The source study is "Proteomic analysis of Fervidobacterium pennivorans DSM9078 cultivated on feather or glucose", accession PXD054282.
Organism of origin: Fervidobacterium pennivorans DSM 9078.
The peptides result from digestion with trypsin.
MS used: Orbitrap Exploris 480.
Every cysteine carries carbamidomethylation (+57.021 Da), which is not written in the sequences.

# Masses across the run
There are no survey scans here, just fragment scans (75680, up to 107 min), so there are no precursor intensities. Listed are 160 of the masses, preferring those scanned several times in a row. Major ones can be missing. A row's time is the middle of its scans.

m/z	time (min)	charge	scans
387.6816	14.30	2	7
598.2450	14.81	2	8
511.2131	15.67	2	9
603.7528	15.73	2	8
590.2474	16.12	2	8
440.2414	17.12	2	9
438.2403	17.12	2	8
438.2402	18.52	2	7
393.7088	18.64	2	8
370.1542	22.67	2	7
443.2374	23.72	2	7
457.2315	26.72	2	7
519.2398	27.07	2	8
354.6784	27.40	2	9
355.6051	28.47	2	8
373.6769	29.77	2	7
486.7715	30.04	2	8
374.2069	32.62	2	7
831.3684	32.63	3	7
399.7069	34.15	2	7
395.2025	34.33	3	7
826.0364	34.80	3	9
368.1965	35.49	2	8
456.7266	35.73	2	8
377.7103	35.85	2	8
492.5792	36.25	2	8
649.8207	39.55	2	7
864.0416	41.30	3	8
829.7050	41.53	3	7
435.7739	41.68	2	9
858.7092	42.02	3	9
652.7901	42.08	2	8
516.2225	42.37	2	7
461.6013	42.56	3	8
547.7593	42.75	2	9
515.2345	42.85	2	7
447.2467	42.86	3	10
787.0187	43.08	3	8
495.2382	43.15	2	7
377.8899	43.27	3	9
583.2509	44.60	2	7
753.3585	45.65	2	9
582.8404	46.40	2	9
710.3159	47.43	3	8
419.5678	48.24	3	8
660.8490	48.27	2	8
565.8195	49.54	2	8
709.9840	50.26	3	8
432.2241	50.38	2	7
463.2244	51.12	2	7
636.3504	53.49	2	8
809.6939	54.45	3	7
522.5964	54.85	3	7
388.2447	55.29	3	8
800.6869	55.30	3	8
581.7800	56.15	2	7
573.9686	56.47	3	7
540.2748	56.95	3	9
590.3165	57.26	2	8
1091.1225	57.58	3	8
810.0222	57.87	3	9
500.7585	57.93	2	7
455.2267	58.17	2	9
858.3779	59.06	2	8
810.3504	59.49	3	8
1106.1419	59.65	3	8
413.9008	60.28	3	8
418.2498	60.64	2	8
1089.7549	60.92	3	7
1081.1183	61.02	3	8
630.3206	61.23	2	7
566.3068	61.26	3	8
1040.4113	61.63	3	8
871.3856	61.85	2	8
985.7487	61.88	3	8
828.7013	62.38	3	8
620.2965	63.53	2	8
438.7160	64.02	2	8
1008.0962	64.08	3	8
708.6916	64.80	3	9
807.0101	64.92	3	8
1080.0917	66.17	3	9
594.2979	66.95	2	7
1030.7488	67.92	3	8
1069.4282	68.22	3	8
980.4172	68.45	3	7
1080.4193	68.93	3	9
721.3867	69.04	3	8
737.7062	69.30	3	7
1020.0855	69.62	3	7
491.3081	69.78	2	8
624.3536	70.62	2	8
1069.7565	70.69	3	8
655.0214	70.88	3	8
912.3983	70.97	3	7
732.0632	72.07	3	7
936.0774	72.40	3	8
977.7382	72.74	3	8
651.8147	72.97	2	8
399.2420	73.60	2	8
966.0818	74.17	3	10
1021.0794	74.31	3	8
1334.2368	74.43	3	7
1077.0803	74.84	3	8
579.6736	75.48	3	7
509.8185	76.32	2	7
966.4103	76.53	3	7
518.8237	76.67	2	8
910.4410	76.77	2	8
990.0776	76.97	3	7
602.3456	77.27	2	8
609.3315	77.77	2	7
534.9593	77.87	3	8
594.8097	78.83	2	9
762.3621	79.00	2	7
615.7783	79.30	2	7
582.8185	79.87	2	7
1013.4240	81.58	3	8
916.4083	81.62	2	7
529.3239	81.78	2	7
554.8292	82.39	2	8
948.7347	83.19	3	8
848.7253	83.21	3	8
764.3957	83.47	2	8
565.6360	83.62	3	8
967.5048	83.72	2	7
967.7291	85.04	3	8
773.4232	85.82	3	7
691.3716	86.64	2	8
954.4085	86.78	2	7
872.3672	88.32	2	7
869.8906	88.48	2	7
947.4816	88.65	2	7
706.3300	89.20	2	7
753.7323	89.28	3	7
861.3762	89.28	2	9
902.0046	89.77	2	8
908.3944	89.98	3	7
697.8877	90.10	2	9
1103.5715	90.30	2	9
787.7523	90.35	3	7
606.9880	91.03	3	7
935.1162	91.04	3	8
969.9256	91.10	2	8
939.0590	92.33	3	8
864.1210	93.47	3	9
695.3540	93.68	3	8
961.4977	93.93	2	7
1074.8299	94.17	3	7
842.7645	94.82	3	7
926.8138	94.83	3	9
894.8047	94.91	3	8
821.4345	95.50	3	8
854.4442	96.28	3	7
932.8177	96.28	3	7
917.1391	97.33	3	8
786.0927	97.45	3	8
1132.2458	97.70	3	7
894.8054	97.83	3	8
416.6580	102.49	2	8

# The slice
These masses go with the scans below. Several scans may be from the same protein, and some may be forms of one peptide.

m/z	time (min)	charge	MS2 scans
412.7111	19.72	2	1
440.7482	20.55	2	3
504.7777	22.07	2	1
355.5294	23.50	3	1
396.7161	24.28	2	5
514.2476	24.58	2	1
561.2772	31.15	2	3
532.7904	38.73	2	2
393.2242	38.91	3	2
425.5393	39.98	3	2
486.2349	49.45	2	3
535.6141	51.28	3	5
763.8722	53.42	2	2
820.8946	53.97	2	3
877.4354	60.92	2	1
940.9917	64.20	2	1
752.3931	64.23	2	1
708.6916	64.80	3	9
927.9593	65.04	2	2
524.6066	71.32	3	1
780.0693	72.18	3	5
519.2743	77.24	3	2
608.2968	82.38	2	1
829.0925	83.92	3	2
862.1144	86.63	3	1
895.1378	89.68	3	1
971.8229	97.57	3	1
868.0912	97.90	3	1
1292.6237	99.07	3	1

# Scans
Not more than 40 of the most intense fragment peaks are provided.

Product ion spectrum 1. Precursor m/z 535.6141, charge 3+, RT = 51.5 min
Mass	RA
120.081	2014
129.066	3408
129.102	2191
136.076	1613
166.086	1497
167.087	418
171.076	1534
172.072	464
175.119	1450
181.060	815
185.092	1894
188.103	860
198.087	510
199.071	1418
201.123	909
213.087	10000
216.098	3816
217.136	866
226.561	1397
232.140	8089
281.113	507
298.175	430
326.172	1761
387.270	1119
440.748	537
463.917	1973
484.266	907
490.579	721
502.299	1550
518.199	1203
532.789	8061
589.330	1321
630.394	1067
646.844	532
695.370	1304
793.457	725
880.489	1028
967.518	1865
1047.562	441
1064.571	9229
Match: TNPDIPSSYKDVIR - 99%
Source protein: ABC-type dipeptide transport system, periplasmic component (Ferpe_1837, H9UEE5)
What each peak is: 213.087 internal PD; 1064.571 y9; 532.789 y9^2+; 216.098 b2; 463.917 y12^3+; 185.092 internal PS; 967.518 y8; 326.172 internal PDI; 136.076 immonium Y; 502.299 y4; 175.119 y1; 199.071 b2-17; 589.330 y10^2+; 695.370 y12^2+; 387.270 y3; 630.394 y5; 880.489 y7; 484.266 y8^2+; 188.103 a2; 793.457 y6; 440.748 y7^2+; 646.844 y11^2+; 198.087 b2-18; 298.175 internal IPS

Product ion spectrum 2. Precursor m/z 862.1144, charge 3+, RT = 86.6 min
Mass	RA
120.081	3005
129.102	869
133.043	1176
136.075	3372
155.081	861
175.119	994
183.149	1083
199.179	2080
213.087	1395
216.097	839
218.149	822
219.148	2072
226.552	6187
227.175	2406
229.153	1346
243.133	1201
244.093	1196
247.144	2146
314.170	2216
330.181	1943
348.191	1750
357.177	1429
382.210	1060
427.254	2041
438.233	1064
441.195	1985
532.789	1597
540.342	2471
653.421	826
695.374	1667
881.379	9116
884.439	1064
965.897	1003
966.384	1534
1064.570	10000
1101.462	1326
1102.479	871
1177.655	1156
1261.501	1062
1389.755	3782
Relative to scan 1, this peptide measures about 979.50 Da heavier. Shared peaks include scan 1's y1, y9, y9^2+ and y12^2+.
Match: VFTLNEIYTNPDIPSSYKDVIR - 90%
Source protein: ABC-type dipeptide transport system, periplasmic component (Ferpe_1837, H9UEE5)
What each peak is: 1064.570 y9; 136.075 immonium Y; 120.081 immonium F; 247.144 b2; 219.148 a2; 330.181 b3-18; 348.191 b3; 695.374 y12^2+; 532.789 y9^2+; 357.177 internal LNE; 213.087 internal PD; 243.133 internal EI; 244.093 internal NE; 1177.655 y10; 884.439 y15^2+; 175.119 y1; 216.097 internal TN

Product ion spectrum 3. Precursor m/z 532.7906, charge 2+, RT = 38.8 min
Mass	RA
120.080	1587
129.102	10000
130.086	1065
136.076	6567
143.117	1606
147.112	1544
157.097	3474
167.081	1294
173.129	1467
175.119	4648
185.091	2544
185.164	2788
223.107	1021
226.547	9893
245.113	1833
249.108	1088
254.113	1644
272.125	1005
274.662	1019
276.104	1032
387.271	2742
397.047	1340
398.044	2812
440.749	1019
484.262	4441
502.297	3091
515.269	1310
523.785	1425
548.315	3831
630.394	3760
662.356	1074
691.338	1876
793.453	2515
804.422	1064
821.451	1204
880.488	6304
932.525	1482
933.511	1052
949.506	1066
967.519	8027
Relative to scan 1, the neutral mass is about 540.25 Da lighter. Recurring here: that scan's y3, y4, y5, y6, y7, y7^2+, y8 and y8^2+.
Match: PSSYKDVIR - 99%
Source protein: ABC-type dipeptide transport system, periplasmic component (Ferpe_1837, H9UEE5)
What each peak is: 967.519 y8; 136.076 immonium Y; 880.488 y7; 175.119 y1; 484.262 y8^2+; 630.394 y5; 157.097 a2; 502.297 y4; 387.271 y3; 185.091 b2; 793.453 y6; 254.113 b3-18; 523.785 precursor-18^2+; 167.081 b2-18; 949.506 y8-18; 440.749 y7^2+; 272.125 b3

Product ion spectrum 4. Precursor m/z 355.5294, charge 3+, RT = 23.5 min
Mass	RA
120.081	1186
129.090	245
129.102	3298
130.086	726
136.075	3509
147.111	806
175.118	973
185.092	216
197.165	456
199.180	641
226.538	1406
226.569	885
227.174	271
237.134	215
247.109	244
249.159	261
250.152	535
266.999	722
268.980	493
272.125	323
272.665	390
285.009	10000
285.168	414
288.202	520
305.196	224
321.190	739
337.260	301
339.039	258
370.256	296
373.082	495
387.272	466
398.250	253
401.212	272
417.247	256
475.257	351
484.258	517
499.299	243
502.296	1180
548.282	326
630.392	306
Same neutral mass as scan 3, in a different charge state, but 15 min earlier. The peaks in common include scan 3's b2, b3, y1, y3, y4, y5 and y8^2+.
Match: PSSYKDVIR - 99%
Source protein: ABC-type dipeptide transport system, periplasmic component (Ferpe_1837, H9UEE5)
What each peak is: 136.075 immonium Y; 502.296 y4; 175.118 y1; 288.202 y2; 484.258 y8^2+; 387.272 y3; 475.257 y8-18^2+; 272.125 b3; 630.392 y5; 185.092 b2

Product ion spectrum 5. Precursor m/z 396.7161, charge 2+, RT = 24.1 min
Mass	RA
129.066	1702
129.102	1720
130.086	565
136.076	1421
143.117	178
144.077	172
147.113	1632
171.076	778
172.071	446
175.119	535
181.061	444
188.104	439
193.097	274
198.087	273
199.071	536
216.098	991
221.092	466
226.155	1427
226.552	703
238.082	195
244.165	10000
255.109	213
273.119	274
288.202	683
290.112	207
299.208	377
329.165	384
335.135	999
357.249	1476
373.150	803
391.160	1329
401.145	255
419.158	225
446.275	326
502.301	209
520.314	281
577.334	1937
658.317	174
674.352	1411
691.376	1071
Match: TNGYLPK - 99%
Source protein: ABC-type dipeptide transport system, periplasmic component (Ferpe_1837, H9UEE5)
What each peak is: 244.165 y2; 577.334 y5; 129.102 y1-18; 147.113 y1; 357.249 y3; 226.155 y2-18; 136.076 immonium Y; 674.352 y6-17; 691.376 y6; 335.135 internal NGY; 216.098 b2; 130.086 y1-17; 199.071 b2-17; 221.092 internal GY; 172.071 internal NG; 188.104 a2; 520.314 y4; 193.097 internal GY-28; 273.119 b3; 198.087 b2-18; 419.158 b4-17; 255.109 b3-18; 502.301 y4-18; 144.077 internal NG-28

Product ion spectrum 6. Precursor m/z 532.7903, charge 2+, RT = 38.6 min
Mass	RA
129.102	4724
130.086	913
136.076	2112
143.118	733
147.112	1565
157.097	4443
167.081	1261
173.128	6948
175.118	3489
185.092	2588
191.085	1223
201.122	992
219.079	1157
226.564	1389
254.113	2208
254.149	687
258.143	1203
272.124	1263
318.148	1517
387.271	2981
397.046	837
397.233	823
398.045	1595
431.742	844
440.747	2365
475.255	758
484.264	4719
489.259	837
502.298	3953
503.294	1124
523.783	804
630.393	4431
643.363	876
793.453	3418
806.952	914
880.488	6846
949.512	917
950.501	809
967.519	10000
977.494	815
The same neutral mass as scan 4, at another charge, but 15 min later. Shared peaks include that scan's b2, b3, y1, y3, y4, y5 and y8^2+.
Match: PSSYKDVIR - 99%
Source protein: ABC-type dipeptide transport system, periplasmic component (Ferpe_1837, H9UEE5)
What each peak is: 967.519 y8; 880.488 y7; 484.264 y8^2+; 157.097 a2; 630.393 y5; 502.298 y4; 175.118 y1; 793.453 y6; 387.271 y3; 185.092 b2; 440.747 y7^2+; 254.113 b3-18; 136.076 immonium Y; 272.124 b3; 167.081 b2-18; 949.512 y8-18; 431.742 y7-18^2+; 397.233 y6^2+; 950.501 y8-17; 523.783 precursor-18^2+; 475.255 y8-18^2+

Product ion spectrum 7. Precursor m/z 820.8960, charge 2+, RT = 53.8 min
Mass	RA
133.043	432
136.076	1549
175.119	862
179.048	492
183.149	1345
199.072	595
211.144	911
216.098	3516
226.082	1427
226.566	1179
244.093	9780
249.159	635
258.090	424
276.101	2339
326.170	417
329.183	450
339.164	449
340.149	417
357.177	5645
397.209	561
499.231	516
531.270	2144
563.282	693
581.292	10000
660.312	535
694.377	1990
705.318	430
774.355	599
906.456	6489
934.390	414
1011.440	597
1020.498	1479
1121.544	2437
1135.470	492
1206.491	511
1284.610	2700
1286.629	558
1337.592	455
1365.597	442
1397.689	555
Match: NEIYTNPDIPSSYK - 99%
Source protein: ABC-type dipeptide transport system, periplasmic component (Ferpe_1837, H9UEE5)
What each peak is: 581.292 y5; 244.093 b2; 906.456 y8; 357.177 b3; 216.098 a2; 1284.610 y11; 1121.544 y10; 694.377 y6; 136.076 immonium Y; 1020.498 y9; 226.082 b2-18; 183.149 internal IP-28; 211.144 internal IP; 563.282 y5-18; 397.209 y3; 1397.689 y12; 329.183 a3; 339.164 b3-18; 326.170 internal PDI; 340.149 b3-17

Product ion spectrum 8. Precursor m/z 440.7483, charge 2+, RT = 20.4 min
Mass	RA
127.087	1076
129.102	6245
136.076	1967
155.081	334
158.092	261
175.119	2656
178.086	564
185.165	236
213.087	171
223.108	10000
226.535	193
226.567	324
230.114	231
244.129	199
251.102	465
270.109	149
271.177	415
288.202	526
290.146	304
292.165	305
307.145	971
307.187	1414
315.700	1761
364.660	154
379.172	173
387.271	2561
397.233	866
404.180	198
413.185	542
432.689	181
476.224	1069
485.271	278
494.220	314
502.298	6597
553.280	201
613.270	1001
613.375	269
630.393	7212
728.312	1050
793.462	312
Against scan 6, the neutral mass is about 184.08 Da lighter. Recurring here: scan 6's y1, y3, y4, y5, y6 and y6^2+.
Match: SYKDVIR - 99%
Source protein: ABC-type dipeptide transport system, periplasmic component (Ferpe_1837, H9UEE5)
What each peak is: 223.108 a2; 630.393 y5; 502.298 y4; 175.119 y1; 387.271 y3; 136.076 immonium Y; 315.700 y5^2+; 307.187 y5-17^2+; 397.233 y6^2+; 288.202 y2; 251.102 b2; 271.177 y2-17; 494.220 b4; 793.462 y6; 292.165 internal YK; 485.271 y4-17; 158.092 y1-17; 244.129 internal KD

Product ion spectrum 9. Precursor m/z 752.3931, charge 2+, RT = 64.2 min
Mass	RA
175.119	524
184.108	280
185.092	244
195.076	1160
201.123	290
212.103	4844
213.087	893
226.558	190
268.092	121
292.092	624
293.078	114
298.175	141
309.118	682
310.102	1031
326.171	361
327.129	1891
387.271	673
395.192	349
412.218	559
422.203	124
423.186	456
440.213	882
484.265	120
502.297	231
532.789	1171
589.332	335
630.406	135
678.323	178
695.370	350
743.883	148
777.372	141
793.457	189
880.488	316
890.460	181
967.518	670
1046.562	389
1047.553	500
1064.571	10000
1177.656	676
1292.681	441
Against scan 1, this peptide measures about 101.05 Da lighter. Recurring here: that scan's y6, y7, y8, y8^2+, y9, y9^2+, y10^2+ and y12^2+.
Match: NPDIPSSYKDVIR - 99%
Source protein: ABC-type dipeptide transport system, periplasmic component (Ferpe_1837, H9UEE5)
What each peak is: 1064.571 y9; 212.103 b2; 327.129 b3; 532.789 y9^2+; 195.076 b2-17; 310.102 b3-17; 213.087 internal PD; 440.213 b4; 309.118 b3-18; 1177.656 y10; 387.271 y3; 967.518 y8; 412.218 a4; 175.119 y1; 1047.553 y9-17; 423.186 b4-17; 1292.681 y11; 1046.562 y9-18; 326.171 internal PDI; 695.370 y12^2+; 589.332 y10^2+; 880.488 y7; 184.108 a2; 185.092 internal PS; 502.297 y4; 793.457 y6; 743.883 precursor-17^2+; 298.175 internal IPS; 422.203 b4-18; 484.265 y8^2+

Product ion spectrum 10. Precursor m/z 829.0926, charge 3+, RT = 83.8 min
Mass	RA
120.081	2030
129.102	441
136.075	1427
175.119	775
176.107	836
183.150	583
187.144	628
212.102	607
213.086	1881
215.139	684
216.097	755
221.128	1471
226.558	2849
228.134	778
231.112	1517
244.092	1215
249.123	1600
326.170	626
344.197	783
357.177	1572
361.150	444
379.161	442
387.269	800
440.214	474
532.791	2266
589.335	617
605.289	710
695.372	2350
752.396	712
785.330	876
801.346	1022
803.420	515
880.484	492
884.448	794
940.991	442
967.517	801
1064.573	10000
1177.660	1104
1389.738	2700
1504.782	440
Against scan 2, the neutral mass is about 99.07 Da lighter. The peaks in common include that scan's y1, y9, y9^2+, y10, y12^2+ and y15^2+. Moved by the same mass: that scan's b3 to 249.123 (b2 here).
Match: FTLNEIYTNPDIPSSYKDVIR - 99%
Source protein: ABC-type dipeptide transport system, periplasmic component (Ferpe_1837, H9UEE5)
What each peak is: 1064.573 y9; 1389.738 y12; 695.372 y12^2+; 532.791 y9^2+; 120.081 immonium F; 213.086 internal PD; 249.123 b2; 357.177 internal LNE; 231.112 b2-18; 221.128 a2; 136.075 immonium Y; 244.092 internal NE; 1177.660 y10; 967.517 y8; 387.269 y3; 884.448 y15^2+; 344.197 b3-18; 228.134 internal LN; 175.119 y1; 216.097 internal TN; 752.396 y13^2+; 605.289 b5; 215.139 internal TL; 187.144 internal TL-28; 326.170 internal PDI; 589.335 y10^2+; 212.102 internal NP; 880.484 y7; 440.214 internal NPDI; 361.150 internal YTN-18; 379.161 internal YTN; 940.991 y16^2+

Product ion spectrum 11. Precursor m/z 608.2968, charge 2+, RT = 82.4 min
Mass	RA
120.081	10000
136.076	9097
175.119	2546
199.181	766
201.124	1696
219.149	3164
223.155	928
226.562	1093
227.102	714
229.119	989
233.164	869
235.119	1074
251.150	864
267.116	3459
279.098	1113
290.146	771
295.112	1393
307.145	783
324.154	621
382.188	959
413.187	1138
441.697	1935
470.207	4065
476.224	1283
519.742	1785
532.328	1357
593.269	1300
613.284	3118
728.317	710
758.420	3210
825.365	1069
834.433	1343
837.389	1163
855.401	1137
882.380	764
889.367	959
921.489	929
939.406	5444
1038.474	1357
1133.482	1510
Match: MYYPEPFRL - 55%
Source protein: ABC-type dipeptide transport system, periplasmic component (Ferpe_1837, H9UEE5), if the peptide is right
What each peak is: 120.081 immonium F; 136.076 immonium Y; 267.116 a2; 758.420 y6; 295.112 b2; 532.328 y4; 921.489 y7; 324.154 internal PEP

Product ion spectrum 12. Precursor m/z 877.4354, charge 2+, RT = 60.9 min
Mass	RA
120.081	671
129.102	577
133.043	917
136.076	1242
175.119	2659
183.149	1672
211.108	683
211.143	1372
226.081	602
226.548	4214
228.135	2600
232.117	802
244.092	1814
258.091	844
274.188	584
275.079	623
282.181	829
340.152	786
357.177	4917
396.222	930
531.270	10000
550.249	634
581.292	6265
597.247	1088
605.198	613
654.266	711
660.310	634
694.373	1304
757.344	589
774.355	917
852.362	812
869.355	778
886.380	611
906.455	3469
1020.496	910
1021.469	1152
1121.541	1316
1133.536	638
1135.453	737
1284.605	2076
Relative to scan 7, this peptide measures about 113.08 Da heavier. Recurring here: that scan's y5, y6, y8, y9, y10 and y11. Shifted by that mass: that scan's b2 to 357.177 (b3 here).
Match: LNEIYTNPDIPSSYK - 99%
Source protein: ABC-type dipeptide transport system, periplasmic component (Ferpe_1837, H9UEE5)
What each peak is: 581.292 y5; 357.177 b3; 906.455 y8; 228.135 b2; 1284.605 y11; 1121.541 y10; 694.373 y6; 136.076 immonium Y; 1020.496 y9; 340.152 b3-17; 211.108 b2-17; 129.102 y1-18

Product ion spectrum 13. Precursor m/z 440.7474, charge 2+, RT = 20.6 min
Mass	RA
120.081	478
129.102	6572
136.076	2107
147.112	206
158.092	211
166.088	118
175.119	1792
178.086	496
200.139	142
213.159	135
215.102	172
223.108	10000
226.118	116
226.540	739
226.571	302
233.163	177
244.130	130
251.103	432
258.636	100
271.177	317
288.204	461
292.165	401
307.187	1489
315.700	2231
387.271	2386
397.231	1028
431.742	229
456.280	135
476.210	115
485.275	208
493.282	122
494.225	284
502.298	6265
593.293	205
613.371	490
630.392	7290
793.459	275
The same precursor as scan 8 and at about the same time. Shared peaks include scan 8's y1, y2, y3, y4, y5, y5^2+, y6 and y6^2+.
Match: SYKDVIR - 99%
Source protein: ABC-type dipeptide transport system, periplasmic component (Ferpe_1837, H9UEE5)
What each peak is: 223.108 a2; 630.392 y5; 502.298 y4; 387.271 y3; 315.700 y5^2+; 136.076 immonium Y; 175.119 y1; 307.187 y5-17^2+; 397.231 y6^2+; 613.371 y5-17; 288.204 y2; 251.103 b2; 292.165 internal YK; 271.177 y2-17; 494.225 b4; 793.459 y6; 431.742 precursor-18^2+; 158.092 y1-17; 485.275 y4-17; 593.293 b5; 215.102 internal DV; 213.159 internal VI; 456.280 internal KDVI; 244.130 internal KD; 476.210 b4-18

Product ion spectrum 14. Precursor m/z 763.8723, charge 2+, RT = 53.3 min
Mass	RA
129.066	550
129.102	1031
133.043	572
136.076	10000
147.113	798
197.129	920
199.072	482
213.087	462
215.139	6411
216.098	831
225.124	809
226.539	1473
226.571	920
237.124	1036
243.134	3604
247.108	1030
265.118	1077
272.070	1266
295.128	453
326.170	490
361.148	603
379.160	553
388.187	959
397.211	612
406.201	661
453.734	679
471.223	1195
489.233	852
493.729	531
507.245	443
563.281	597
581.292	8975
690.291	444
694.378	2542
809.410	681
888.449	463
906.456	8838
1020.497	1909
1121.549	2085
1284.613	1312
Relative to scan 7, the neutral mass is about 114.05 Da lighter. Shared peaks include that scan's y3, y5, y6, y8, y9, y10 and y11. Shifted by that mass: scan 7's b3 to 243.134 (b2 here).
Match: EIYTNPDIPSSYK - 99%
Source protein: ABC-type dipeptide transport system, periplasmic component (Ferpe_1837, H9UEE5)
What each peak is: 136.076 immonium Y; 581.292 y5; 906.456 y8; 215.139 a2; 243.134 b2; 694.378 y6; 1121.549 y10; 1020.497 y9; 1284.613 y11; 265.118 internal YT; 237.124 internal YT-28; 129.102 y1-18; 247.108 internal YT-18; 388.187 b3-18; 489.233 b4-18; 216.098 internal TN; 225.124 b2-18; 147.113 y1; 809.410 y7; 453.734 y8^2+; 406.201 b3; 397.211 y3; 361.148 internal YTN-18; 563.281 y5-18; 379.160 internal YTN; 326.170 internal PDI; 888.449 y8-18; 213.087 internal PD; 507.245 b4

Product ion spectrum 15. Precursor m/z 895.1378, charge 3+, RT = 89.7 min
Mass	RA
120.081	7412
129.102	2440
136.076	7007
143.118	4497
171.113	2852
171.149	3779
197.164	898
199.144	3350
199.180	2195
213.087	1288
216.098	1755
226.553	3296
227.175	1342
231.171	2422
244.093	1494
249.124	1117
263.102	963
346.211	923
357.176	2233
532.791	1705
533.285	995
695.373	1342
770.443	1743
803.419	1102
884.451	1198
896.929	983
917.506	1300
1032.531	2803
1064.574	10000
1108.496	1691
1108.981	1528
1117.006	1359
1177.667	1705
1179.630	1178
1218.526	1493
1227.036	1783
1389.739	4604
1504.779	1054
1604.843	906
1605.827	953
Relative to scan 2, the neutral mass is about 99.07 Da heavier. The peaks in common include that scan's y9, y9^2+, y10, y12^2+ and y15^2+. Moved by the same mass: scan 2's b2 to 346.211 (b3 here).
Match: VVFTLNEIYTNPDIPSSYKDVIR - 90%
Source protein: ABC-type dipeptide transport system, periplasmic component (Ferpe_1837, H9UEE5)
What each peak is: 1064.574 y9; 120.081 immonium F; 136.076 immonium Y; 1389.739 y12; 171.149 a2; 199.144 b2; 357.176 internal LNE; 216.098 internal TN; 532.791 y9^2+; 1177.667 y10; 244.093 internal NE; 695.373 y12^2+; 213.087 internal PD; 884.451 y15^2+; 249.124 internal FT; 346.211 b3; 1604.843 y14

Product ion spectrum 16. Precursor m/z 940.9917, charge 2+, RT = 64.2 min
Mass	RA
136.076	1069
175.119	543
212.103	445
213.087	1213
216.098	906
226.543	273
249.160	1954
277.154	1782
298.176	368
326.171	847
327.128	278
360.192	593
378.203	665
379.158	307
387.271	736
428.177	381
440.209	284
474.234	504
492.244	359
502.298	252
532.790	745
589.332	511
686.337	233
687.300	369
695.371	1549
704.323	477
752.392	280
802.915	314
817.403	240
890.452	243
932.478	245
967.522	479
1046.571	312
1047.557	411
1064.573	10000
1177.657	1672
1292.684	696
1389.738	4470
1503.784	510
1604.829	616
Against scan 1, the neutral mass is about 276.15 Da heavier. Shared peaks include scan 1's y1, y3, y4, y8, y9, y9^2+, y10^2+ and y12^2+. Moved by the same mass: scan 1's b2 to 492.244 (b4 here).
Match: IYTNPDIPSSYKDVIR - 99%
Source protein: ABC-type dipeptide transport system, periplasmic component (Ferpe_1837, H9UEE5)
What each peak is: 1064.573 y9; 1389.738 y12; 249.160 a2; 277.154 b2; 1177.657 y10; 695.371 y12^2+; 213.087 internal PD; 136.076 immonium Y; 216.098 internal TN; 326.171 internal PDI; 532.790 y9^2+; 387.271 y3; 1292.684 y11; 378.203 b3; 1604.829 y14; 360.192 b3-18; 175.119 y1; 589.332 y10^2+; 1503.784 y13; 474.234 b4-18; 967.522 y8; 704.323 b6; 212.103 internal NP; 428.177 internal TNPD; 687.300 b6-17; 298.176 internal IPS; 492.244 b4; 802.915 y14^2+; 1046.571 y9-18; 752.392 y13^2+; 327.128 internal NPD; 502.298 y4; 932.478 precursor-17^2+; 817.403 b7

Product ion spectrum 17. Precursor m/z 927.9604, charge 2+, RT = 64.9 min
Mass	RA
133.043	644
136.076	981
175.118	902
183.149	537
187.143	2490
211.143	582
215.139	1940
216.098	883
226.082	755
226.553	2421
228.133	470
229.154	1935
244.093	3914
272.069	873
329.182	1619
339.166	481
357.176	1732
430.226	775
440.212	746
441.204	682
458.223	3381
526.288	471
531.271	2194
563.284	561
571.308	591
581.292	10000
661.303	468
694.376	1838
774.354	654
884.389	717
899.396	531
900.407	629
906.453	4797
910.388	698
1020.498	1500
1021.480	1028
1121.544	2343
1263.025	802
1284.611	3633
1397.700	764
Compared with scan 12, the neutral mass is about 101.05 Da heavier. Recurring here: that scan's y5, y6, y8, y9, y10 and y11. Shifted by that mass: scan 12's b2 to 329.182 (b3 here), b3 to 458.223 (b4 here).
Match: TLNEIYTNPDIPSSYK - 99%
Source protein: ABC-type dipeptide transport system, periplasmic component (Ferpe_1837, H9UEE5)
What each peak is: 581.292 y5; 906.453 y8; 244.093 internal NE; 1284.611 y11; 458.223 b4; 187.143 a2; 1121.544 y10; 215.139 b2; 694.376 y6; 357.176 internal LNE; 329.182 b3; 1020.498 y9; 136.076 immonium Y; 216.098 internal TN; 430.226 a4; 1397.700 y12; 226.082 internal NE-18; 440.212 b4-18; 571.308 b5; 211.143 internal IP; 563.284 y5-18; 183.149 internal IP-28; 339.166 internal LNE-18; 228.133 internal LN

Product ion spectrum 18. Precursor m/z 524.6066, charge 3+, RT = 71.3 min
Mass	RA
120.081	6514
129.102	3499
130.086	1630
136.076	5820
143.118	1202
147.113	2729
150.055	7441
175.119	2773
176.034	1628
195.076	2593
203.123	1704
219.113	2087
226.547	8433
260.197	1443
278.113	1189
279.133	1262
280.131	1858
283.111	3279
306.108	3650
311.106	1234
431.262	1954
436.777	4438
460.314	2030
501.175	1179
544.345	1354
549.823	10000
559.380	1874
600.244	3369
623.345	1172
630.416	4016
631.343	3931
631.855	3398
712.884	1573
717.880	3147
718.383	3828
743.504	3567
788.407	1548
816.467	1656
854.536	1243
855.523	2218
Match: M(+15.99)YYPEPFRLALR - 90%
Source protein: ABC-type dipeptide transport system, periplasmic component (Ferpe_1837, H9UEE5)
What each peak is: 549.823 y9^2+; 120.081 immonium F; 136.076 immonium Y; 436.777 y7^2+; 283.111 a2; 175.119 y1; 855.523 y7-17; 712.884 y11^2+; 311.106 b2

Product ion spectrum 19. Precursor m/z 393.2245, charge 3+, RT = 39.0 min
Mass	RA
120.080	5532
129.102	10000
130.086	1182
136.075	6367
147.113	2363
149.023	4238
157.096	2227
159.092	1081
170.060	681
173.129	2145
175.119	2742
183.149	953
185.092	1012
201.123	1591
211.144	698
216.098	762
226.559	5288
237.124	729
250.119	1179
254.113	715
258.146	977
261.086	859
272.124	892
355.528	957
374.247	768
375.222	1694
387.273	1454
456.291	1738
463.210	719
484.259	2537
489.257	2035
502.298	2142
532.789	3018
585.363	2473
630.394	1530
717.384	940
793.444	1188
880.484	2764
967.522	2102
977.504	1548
Against scan 3, this peptide measures about 113.09 Da heavier. Shared peaks include scan 3's y1, y3, y4, y5, y6, y7, y8 and y8^2+.
Match: IPSSYKDVIR - 99%
Source protein: ABC-type dipeptide transport system, periplasmic component (Ferpe_1837, H9UEE5)
What each peak is: 136.075 immonium Y; 532.789 y9^2+; 880.484 y7; 175.119 y1; 484.259 y8^2+; 502.298 y4; 967.522 y8; 630.394 y5; 387.273 y3; 793.444 y6; 355.528 y9^3+; 183.149 a2; 272.124 internal PSS; 254.113 internal PSS-18; 211.144 b2

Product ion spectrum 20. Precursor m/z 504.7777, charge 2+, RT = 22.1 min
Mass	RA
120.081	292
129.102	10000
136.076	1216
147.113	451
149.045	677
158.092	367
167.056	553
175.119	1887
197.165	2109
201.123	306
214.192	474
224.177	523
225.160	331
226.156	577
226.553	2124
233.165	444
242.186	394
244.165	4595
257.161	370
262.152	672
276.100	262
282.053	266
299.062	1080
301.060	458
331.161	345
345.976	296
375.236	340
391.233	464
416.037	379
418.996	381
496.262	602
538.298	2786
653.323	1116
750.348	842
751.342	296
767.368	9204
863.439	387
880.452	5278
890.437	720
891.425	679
Match: KINDYTVR - 99%
Source protein: ABC-type dipeptide transport system, periplasmic component (Ferpe_1837, H9UEE5)
What each peak is: 767.368 y6; 880.452 y7; 538.298 y4; 175.119 y1; 136.076 immonium Y; 653.323 y5; 750.348 y6-17; 496.262 precursor-17^2+; 224.177 b2-18; 214.192 a2; 242.186 b2; 257.161 y2-17; 158.092 y1-17; 375.236 y3; 225.160 b2-17; 201.123 internal TV

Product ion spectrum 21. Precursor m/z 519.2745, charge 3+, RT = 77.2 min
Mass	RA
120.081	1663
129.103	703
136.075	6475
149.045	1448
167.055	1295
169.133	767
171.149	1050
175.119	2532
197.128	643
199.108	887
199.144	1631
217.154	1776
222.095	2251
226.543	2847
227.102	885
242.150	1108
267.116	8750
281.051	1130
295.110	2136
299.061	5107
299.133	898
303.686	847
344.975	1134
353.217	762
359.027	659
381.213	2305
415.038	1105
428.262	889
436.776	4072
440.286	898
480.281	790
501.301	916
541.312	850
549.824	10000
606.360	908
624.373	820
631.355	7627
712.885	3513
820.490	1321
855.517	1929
Compared with scan 18, the neutral mass is about 16.00 Da lighter. The peaks in common include scan 18's y1, y7^2+, y9^2+ and y11^2+. Shifted by that mass: scan 18's b2 to 295.110.
Match: MYYPEPFRLALR - 99%
Source protein: ABC-type dipeptide transport system, periplasmic component (Ferpe_1837, H9UEE5)
What each peak is: 549.824 y9^2+; 267.116 a2; 631.355 y10^2+; 136.075 immonium Y; 436.776 y7^2+; 712.885 y11^2+; 175.119 y1; 295.110 b2; 855.517 y7-17; 120.081 immonium F; 501.301 y8^2+; 428.262 y7-17^2+; 199.108 internal PE-28; 227.102 internal PE; 541.312 y9-17^2+

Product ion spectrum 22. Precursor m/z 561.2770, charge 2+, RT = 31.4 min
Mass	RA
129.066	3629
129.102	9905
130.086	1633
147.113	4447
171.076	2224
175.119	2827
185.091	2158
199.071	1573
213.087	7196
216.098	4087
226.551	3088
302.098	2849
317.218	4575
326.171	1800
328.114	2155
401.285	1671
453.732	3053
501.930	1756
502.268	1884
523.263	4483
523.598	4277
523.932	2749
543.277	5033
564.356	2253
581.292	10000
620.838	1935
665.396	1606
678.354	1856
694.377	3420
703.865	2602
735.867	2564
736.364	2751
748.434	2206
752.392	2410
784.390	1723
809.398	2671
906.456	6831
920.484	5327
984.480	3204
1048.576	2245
Relative to scan 14, this peptide measures about 405.19 Da lighter. The peaks in common include scan 14's y1, y5, y6, y7, y8 and y8^2+.
Match: TNPDIPSSYK - 99%
Source protein: ABC-type dipeptide transport system, periplasmic component (Ferpe_1837, H9UEE5)
What each peak is: 581.292 y5; 129.102 y1-18; 906.456 y8; 147.113 y1; 216.098 b2; 694.377 y6; 453.732 y8^2+; 809.398 y7; 326.171 internal PDI; 130.086 y1-17; 199.071 b2-17

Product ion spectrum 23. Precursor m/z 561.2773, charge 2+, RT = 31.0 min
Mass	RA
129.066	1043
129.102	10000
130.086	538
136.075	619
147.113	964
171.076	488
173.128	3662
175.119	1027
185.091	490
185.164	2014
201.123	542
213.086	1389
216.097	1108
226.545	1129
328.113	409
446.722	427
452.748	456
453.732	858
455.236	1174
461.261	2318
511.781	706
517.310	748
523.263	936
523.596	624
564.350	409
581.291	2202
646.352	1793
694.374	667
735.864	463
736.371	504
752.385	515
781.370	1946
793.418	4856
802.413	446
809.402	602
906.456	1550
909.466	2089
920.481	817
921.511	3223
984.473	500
The same precursor as scan 22 and at about the same time. Shared peaks include scan 22's b2, y1, y5, y6, y7, y8 and y8^2+.
Match: TNPDIPSSYK - 99%
Source protein: ABC-type dipeptide transport system, periplasmic component (Ferpe_1837, H9UEE5)
What each peak is: 129.102 y1-18; 581.291 y5; 906.456 y8; 216.097 b2; 147.113 y1; 453.732 y8^2+; 694.374 y6; 136.075 immonium Y; 809.402 y7; 130.086 y1-17

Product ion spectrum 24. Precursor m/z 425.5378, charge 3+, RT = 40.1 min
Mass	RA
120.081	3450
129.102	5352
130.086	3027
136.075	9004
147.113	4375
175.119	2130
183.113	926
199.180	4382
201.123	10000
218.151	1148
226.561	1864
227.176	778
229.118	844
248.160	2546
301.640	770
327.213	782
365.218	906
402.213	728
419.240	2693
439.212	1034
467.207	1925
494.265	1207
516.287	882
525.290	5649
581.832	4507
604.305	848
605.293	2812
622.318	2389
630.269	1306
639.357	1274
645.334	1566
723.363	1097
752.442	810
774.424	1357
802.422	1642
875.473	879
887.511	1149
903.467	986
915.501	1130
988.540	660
Match: RM(+15.99)YYPEPFR - 65%
Source protein: ABC-type dipeptide transport system, periplasmic component (Ferpe_1837, H9UEE5), if the peptide is right
What each peak is: 136.075 immonium Y; 120.081 immonium F; 419.240 y3; 175.119 y1; 467.207 b3; 645.334 y5; 630.269 b4; 439.212 a3; 402.213 y3-17

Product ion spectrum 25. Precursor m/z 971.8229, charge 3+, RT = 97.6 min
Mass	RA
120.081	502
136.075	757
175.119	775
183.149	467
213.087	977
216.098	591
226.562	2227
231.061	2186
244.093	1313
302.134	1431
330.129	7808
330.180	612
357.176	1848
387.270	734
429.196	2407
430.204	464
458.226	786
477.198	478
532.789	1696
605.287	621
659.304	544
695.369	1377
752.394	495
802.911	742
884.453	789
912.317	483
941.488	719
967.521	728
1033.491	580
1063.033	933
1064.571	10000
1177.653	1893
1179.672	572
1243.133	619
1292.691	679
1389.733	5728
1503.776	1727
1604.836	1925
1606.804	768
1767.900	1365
Relative to scan 15, this peptide measures about 230.06 Da heavier. The peaks in common include scan 15's y9, y9^2+, y10, y12, y12^2+, y14 and y15^2+. Moved by the same mass: scan 15's b2 to 429.196 (b4 here).
Match: DDVVFTLNEIYTNPDIPSSYKDVIR - 99%
Source protein: ABC-type dipeptide transport system, periplasmic component (Ferpe_1837, H9UEE5)
What each peak is: 1064.571 y9; 330.129 b3; 1389.733 y12; 429.196 b4; 231.061 b2; 1604.836 y14; 1177.653 y10; 357.176 internal LNE; 1503.776 y13; 532.789 y9^2+; 302.134 a3; 695.369 y12^2+; 1767.900 y15; 244.093 internal NE; 213.087 internal PD; 884.453 y15^2+; 458.226 internal TLNE; 175.119 y1; 136.075 immonium Y; 802.911 y14^2+; 387.270 y3; 967.521 y8; 1292.691 y11; 1243.133 y21^2+; 216.098 internal TN; 1033.491 b9; 659.304 b6-18; 120.081 immonium F; 752.394 y13^2+

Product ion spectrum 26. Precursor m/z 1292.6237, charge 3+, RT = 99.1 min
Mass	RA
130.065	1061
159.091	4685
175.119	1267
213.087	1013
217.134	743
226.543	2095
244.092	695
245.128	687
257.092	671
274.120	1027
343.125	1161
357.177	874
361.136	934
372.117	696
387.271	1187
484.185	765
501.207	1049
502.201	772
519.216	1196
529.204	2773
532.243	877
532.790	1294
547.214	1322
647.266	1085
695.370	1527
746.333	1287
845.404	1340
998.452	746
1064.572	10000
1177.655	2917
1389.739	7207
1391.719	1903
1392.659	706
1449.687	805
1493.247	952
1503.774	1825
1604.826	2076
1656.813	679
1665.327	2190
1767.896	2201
Against scan 25, the neutral mass is about 962.40 Da heavier. Recurring here: that scan's y9, y9^2+, y10, y12, y12^2+, y13, y14 and y15.
Match: WSDGTPFTADDVVFTLNEIYTNPDIPSSYKDVIR - 90%
Source protein: ABC-type dipeptide transport system, periplasmic component (Ferpe_1837, H9UEE5)
What each peak is: 1064.572 y9; 1389.739 y12; 159.091 immonium W; 1177.655 y10; 529.204 b5-18; 1767.896 y15; 1665.327 y29^2+; 1604.826 y14; 1503.774 y13; 695.370 y12^2+; 547.214 b5; 532.790 y9^2+; 175.119 y1; 519.216 a5; 387.271 y3; 647.266 internal PFTADD; 274.120 b2; 213.087 internal PD; 361.136 internal SDGT; 532.243 internal PFTAD; 357.177 internal LNE; 217.134 internal PF-28; 244.092 internal NE; 245.128 internal PF; 1656.813 y29-17^2+

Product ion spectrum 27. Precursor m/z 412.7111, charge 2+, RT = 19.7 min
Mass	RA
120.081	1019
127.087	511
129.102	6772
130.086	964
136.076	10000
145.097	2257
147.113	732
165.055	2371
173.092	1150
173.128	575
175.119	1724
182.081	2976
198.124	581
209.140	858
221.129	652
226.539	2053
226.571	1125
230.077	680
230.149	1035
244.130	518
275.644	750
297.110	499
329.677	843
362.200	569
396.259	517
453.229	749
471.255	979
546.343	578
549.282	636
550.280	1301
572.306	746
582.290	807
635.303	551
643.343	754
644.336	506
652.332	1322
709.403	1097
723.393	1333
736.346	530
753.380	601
Match: ATKINDY - 90%
Source protein: ABC-type dipeptide transport system, periplasmic component (Ferpe_1837, H9UEE5)
What each peak is: 136.076 immonium Y; 182.081 y1; 145.097 a2; 652.332 y5; 173.092 b2; 471.255 internal KIND; 643.343 b6; 753.380 y6; 635.303 y5-17; 396.259 b4-18; 297.110 y2

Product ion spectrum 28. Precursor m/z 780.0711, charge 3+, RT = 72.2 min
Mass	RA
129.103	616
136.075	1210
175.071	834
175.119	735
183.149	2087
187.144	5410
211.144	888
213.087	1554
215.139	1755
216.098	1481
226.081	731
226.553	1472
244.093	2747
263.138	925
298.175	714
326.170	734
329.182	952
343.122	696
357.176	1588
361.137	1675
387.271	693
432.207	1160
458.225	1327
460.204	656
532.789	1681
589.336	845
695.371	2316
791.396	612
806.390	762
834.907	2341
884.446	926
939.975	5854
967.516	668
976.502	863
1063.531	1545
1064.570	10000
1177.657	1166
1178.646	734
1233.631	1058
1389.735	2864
Against scan 10, this peptide measures about 147.06 Da lighter. The peaks in common include scan 10's y8, y9, y9^2+, y10, y10^2+, y12, y12^2+ and y15^2+. Moved by the same mass: that scan's b5 to 458.225 (b4 here).
Match: TLNEIYTNPDIPSSYKDVIR - 99%
Source protein: ABC-type dipeptide transport system, periplasmic component (Ferpe_1837, H9UEE5)
What each peak is: 1064.570 y9; 187.144 a2; 1389.735 y12; 244.093 internal NE; 695.371 y12^2+; 183.149 internal IP-28; 215.139 b2; 532.789 y9^2+; 357.176 internal LNE; 213.087 internal PD; 216.098 internal TN; 458.225 b4; 136.075 immonium Y; 1177.657 y10; 329.182 b3; 884.446 y15^2+; 211.144 internal IP; 589.336 y10^2+; 175.071 internal SS; 175.119 y1; 326.170 internal PDI; 226.081 internal NE-18; 298.175 internal IPS; 387.271 y3; 967.516 y8

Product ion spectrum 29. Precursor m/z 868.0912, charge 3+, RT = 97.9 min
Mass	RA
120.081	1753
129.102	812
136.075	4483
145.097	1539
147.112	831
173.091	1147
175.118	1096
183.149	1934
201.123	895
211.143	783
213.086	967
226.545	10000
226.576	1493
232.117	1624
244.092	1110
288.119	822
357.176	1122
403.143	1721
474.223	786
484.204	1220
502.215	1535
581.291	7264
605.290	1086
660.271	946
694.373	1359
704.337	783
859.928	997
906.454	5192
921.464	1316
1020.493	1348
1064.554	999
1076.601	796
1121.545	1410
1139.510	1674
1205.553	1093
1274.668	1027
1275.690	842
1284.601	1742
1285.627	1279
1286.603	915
Against scan 17, this peptide measures about 747.35 Da heavier. The peaks in common include that scan's y5, y6, y8, y9, y10 and y11. Shifted by that mass: that scan's b4 to 1205.553 (b11 here).
Match: TADDVVFTLNEIYTNPDIPSSYK - 99%
Source protein: ABC-type dipeptide transport system, periplasmic component (Ferpe_1837, H9UEE5)
What each peak is: 581.291 y5; 906.454 y8; 136.075 immonium Y; 183.149 internal IP-28; 120.081 immonium F; 1284.601 y11; 403.143 b4; 145.097 a2; 502.215 b5; 1121.545 y10; 694.373 y6; 1020.493 y9; 484.204 b5-18; 173.091 b2; 357.176 internal LNE; 244.092 internal NE; 1205.553 b11; 213.086 internal PD; 147.112 y1; 288.119 b3; 129.102 y1-18; 211.143 internal IP

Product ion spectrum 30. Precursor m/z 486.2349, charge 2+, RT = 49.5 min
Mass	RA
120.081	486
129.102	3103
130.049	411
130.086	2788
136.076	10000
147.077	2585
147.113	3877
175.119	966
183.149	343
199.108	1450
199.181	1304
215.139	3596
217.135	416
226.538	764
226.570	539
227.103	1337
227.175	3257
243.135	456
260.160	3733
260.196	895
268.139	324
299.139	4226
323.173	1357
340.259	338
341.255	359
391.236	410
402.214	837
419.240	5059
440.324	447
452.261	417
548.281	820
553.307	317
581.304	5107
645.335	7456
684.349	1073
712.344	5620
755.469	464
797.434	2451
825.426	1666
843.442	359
Match: YYPEPFR - 95%
Source protein: ABC-type dipeptide transport system, periplasmic component (Ferpe_1837, H9UEE5)
What each peak is: 136.076 immonium Y; 645.335 y5; 419.240 y3; 299.139 a2; 323.173 y5^2+; 175.119 y1; 402.214 y3-17; 548.281 y4; 120.081 immonium F

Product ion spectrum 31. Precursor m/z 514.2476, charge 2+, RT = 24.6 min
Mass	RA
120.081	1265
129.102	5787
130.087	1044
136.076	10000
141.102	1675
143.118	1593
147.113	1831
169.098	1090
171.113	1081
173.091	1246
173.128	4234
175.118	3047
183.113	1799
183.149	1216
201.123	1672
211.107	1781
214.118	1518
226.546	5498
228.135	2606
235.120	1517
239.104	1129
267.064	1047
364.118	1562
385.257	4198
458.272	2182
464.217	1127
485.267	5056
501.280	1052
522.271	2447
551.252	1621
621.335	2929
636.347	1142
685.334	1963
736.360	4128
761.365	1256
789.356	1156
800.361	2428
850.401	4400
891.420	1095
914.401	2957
Match: INDYTVRM(+15.99) - 99%
Source protein: ABC-type dipeptide transport system, periplasmic component (Ferpe_1837, H9UEE5)
What each peak is: 136.076 immonium Y; 850.401 y7-64; 736.360 y6-64; 914.401 y7; 621.335 y5-64; 228.135 b2; 522.271 y4; 800.361 y6; 458.272 y4-64; 685.334 y5; 211.107 b2-17

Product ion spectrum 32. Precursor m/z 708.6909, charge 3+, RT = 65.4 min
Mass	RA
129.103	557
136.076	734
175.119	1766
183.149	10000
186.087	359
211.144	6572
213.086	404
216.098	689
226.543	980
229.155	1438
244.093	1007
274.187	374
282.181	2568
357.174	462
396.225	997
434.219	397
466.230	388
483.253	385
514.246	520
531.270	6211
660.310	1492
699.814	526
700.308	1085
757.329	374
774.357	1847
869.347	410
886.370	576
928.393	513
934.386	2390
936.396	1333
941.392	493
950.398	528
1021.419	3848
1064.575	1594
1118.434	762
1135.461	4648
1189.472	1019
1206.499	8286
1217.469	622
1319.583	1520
Match: NEIYTNPDIPSSYKDVIR - 35%
Source protein: ABC-type dipeptide transport system, periplasmic component (Ferpe_1837, H9UEE5), if the peptide is right
What each peak is: 175.119 y1; 1064.575 y9; 244.093 b2; 136.076 immonium Y; 216.098 a2; 357.174 b3

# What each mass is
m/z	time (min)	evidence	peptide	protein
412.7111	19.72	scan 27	ATKINDY	ABC-type dipeptide transport system, periplasmic component (H9UEE5)
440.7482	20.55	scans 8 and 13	SYKDVIR	ABC-type dipeptide transport system, periplasmic component (H9UEE5)
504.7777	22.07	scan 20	KINDYTVR	ABC-type dipeptide transport system, periplasmic component (H9UEE5)
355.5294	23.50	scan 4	PSSYKDVIR	ABC-type dipeptide transport system, periplasmic component (H9UEE5)
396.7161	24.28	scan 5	TNGYLPK	ABC-type dipeptide transport system, periplasmic component (H9UEE5)
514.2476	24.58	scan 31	INDYTVRM(+15.99)	ABC-type dipeptide transport system, periplasmic component (H9UEE5)
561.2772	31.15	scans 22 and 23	TNPDIPSSYK	ABC-type dipeptide transport system, periplasmic component (H9UEE5)
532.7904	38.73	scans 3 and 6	PSSYKDVIR	ABC-type dipeptide transport system, periplasmic component (H9UEE5)
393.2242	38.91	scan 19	IPSSYKDVIR	ABC-type dipeptide transport system, periplasmic component (H9UEE5)
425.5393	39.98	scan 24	RM(+15.99)YYPEPFR (uncertain)	ABC-type dipeptide transport system, periplasmic component (H9UEE5), if the peptide is right
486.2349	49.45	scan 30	YYPEPFR	ABC-type dipeptide transport system, periplasmic component (H9UEE5)
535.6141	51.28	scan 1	TNPDIPSSYKDVIR	ABC-type dipeptide transport system, periplasmic component (H9UEE5)
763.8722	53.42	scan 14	EIYTNPDIPSSYK	ABC-type dipeptide transport system, periplasmic component (H9UEE5)
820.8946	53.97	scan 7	NEIYTNPDIPSSYK	ABC-type dipeptide transport system, periplasmic component (H9UEE5)
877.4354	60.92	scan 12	LNEIYTNPDIPSSYK	ABC-type dipeptide transport system, periplasmic component (H9UEE5)
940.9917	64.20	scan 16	IYTNPDIPSSYKDVIR	ABC-type dipeptide transport system, periplasmic component (H9UEE5)
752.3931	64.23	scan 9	NPDIPSSYKDVIR	ABC-type dipeptide transport system, periplasmic component (H9UEE5)
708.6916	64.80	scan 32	NEIYTNPDIPSSYKDVIR (only a guess)	ABC-type dipeptide transport system, periplasmic component (H9UEE5), if the peptide is right
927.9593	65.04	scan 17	TLNEIYTNPDIPSSYK	ABC-type dipeptide transport system, periplasmic component (H9UEE5)
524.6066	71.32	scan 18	M(+15.99)YYPEPFRLALR	ABC-type dipeptide transport system, periplasmic component (H9UEE5)
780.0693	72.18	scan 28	TLNEIYTNPDIPSSYKDVIR	ABC-type dipeptide transport system, periplasmic component (H9UEE5)
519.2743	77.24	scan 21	MYYPEPFRLALR	ABC-type dipeptide transport system, periplasmic component (H9UEE5)
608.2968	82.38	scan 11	MYYPEPFRL (uncertain)	ABC-type dipeptide transport system, periplasmic component (H9UEE5), if the peptide is right
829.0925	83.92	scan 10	FTLNEIYTNPDIPSSYKDVIR	ABC-type dipeptide transport system, periplasmic component (H9UEE5)
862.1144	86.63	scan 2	VFTLNEIYTNPDIPSSYKDVIR	ABC-type dipeptide transport system, periplasmic component (H9UEE5)
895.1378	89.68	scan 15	VVFTLNEIYTNPDIPSSYKDVIR	ABC-type dipeptide transport system, periplasmic component (H9UEE5)
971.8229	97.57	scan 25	DDVVFTLNEIYTNPDIPSSYKDVIR	ABC-type dipeptide transport system, periplasmic component (H9UEE5)
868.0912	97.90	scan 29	TADDVVFTLNEIYTNPDIPSSYK	ABC-type dipeptide transport system, periplasmic component (H9UEE5)
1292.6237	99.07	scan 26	WSDGTPFTADDVVFTLNEIYTNPDIPSSYKDVIR	ABC-type dipeptide transport system, periplasmic component (H9UEE5)

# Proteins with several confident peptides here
- Scans 1, 2, 3, 4, 5, 6, 7, 8, 9, 10, 12, 13, 14, 15, 16, 17, 18, 19, 20, 21, 22, 23, 25, 26, 27, 28, 29, 30 and 31: 24 peptides of ABC-type dipeptide transport system, periplasmic component (Ferpe_1837, H9UEE5). These scans cover residues 110-143 and 145-173 of its 577 residues. Scans 11, 24 and 32 may belong here too.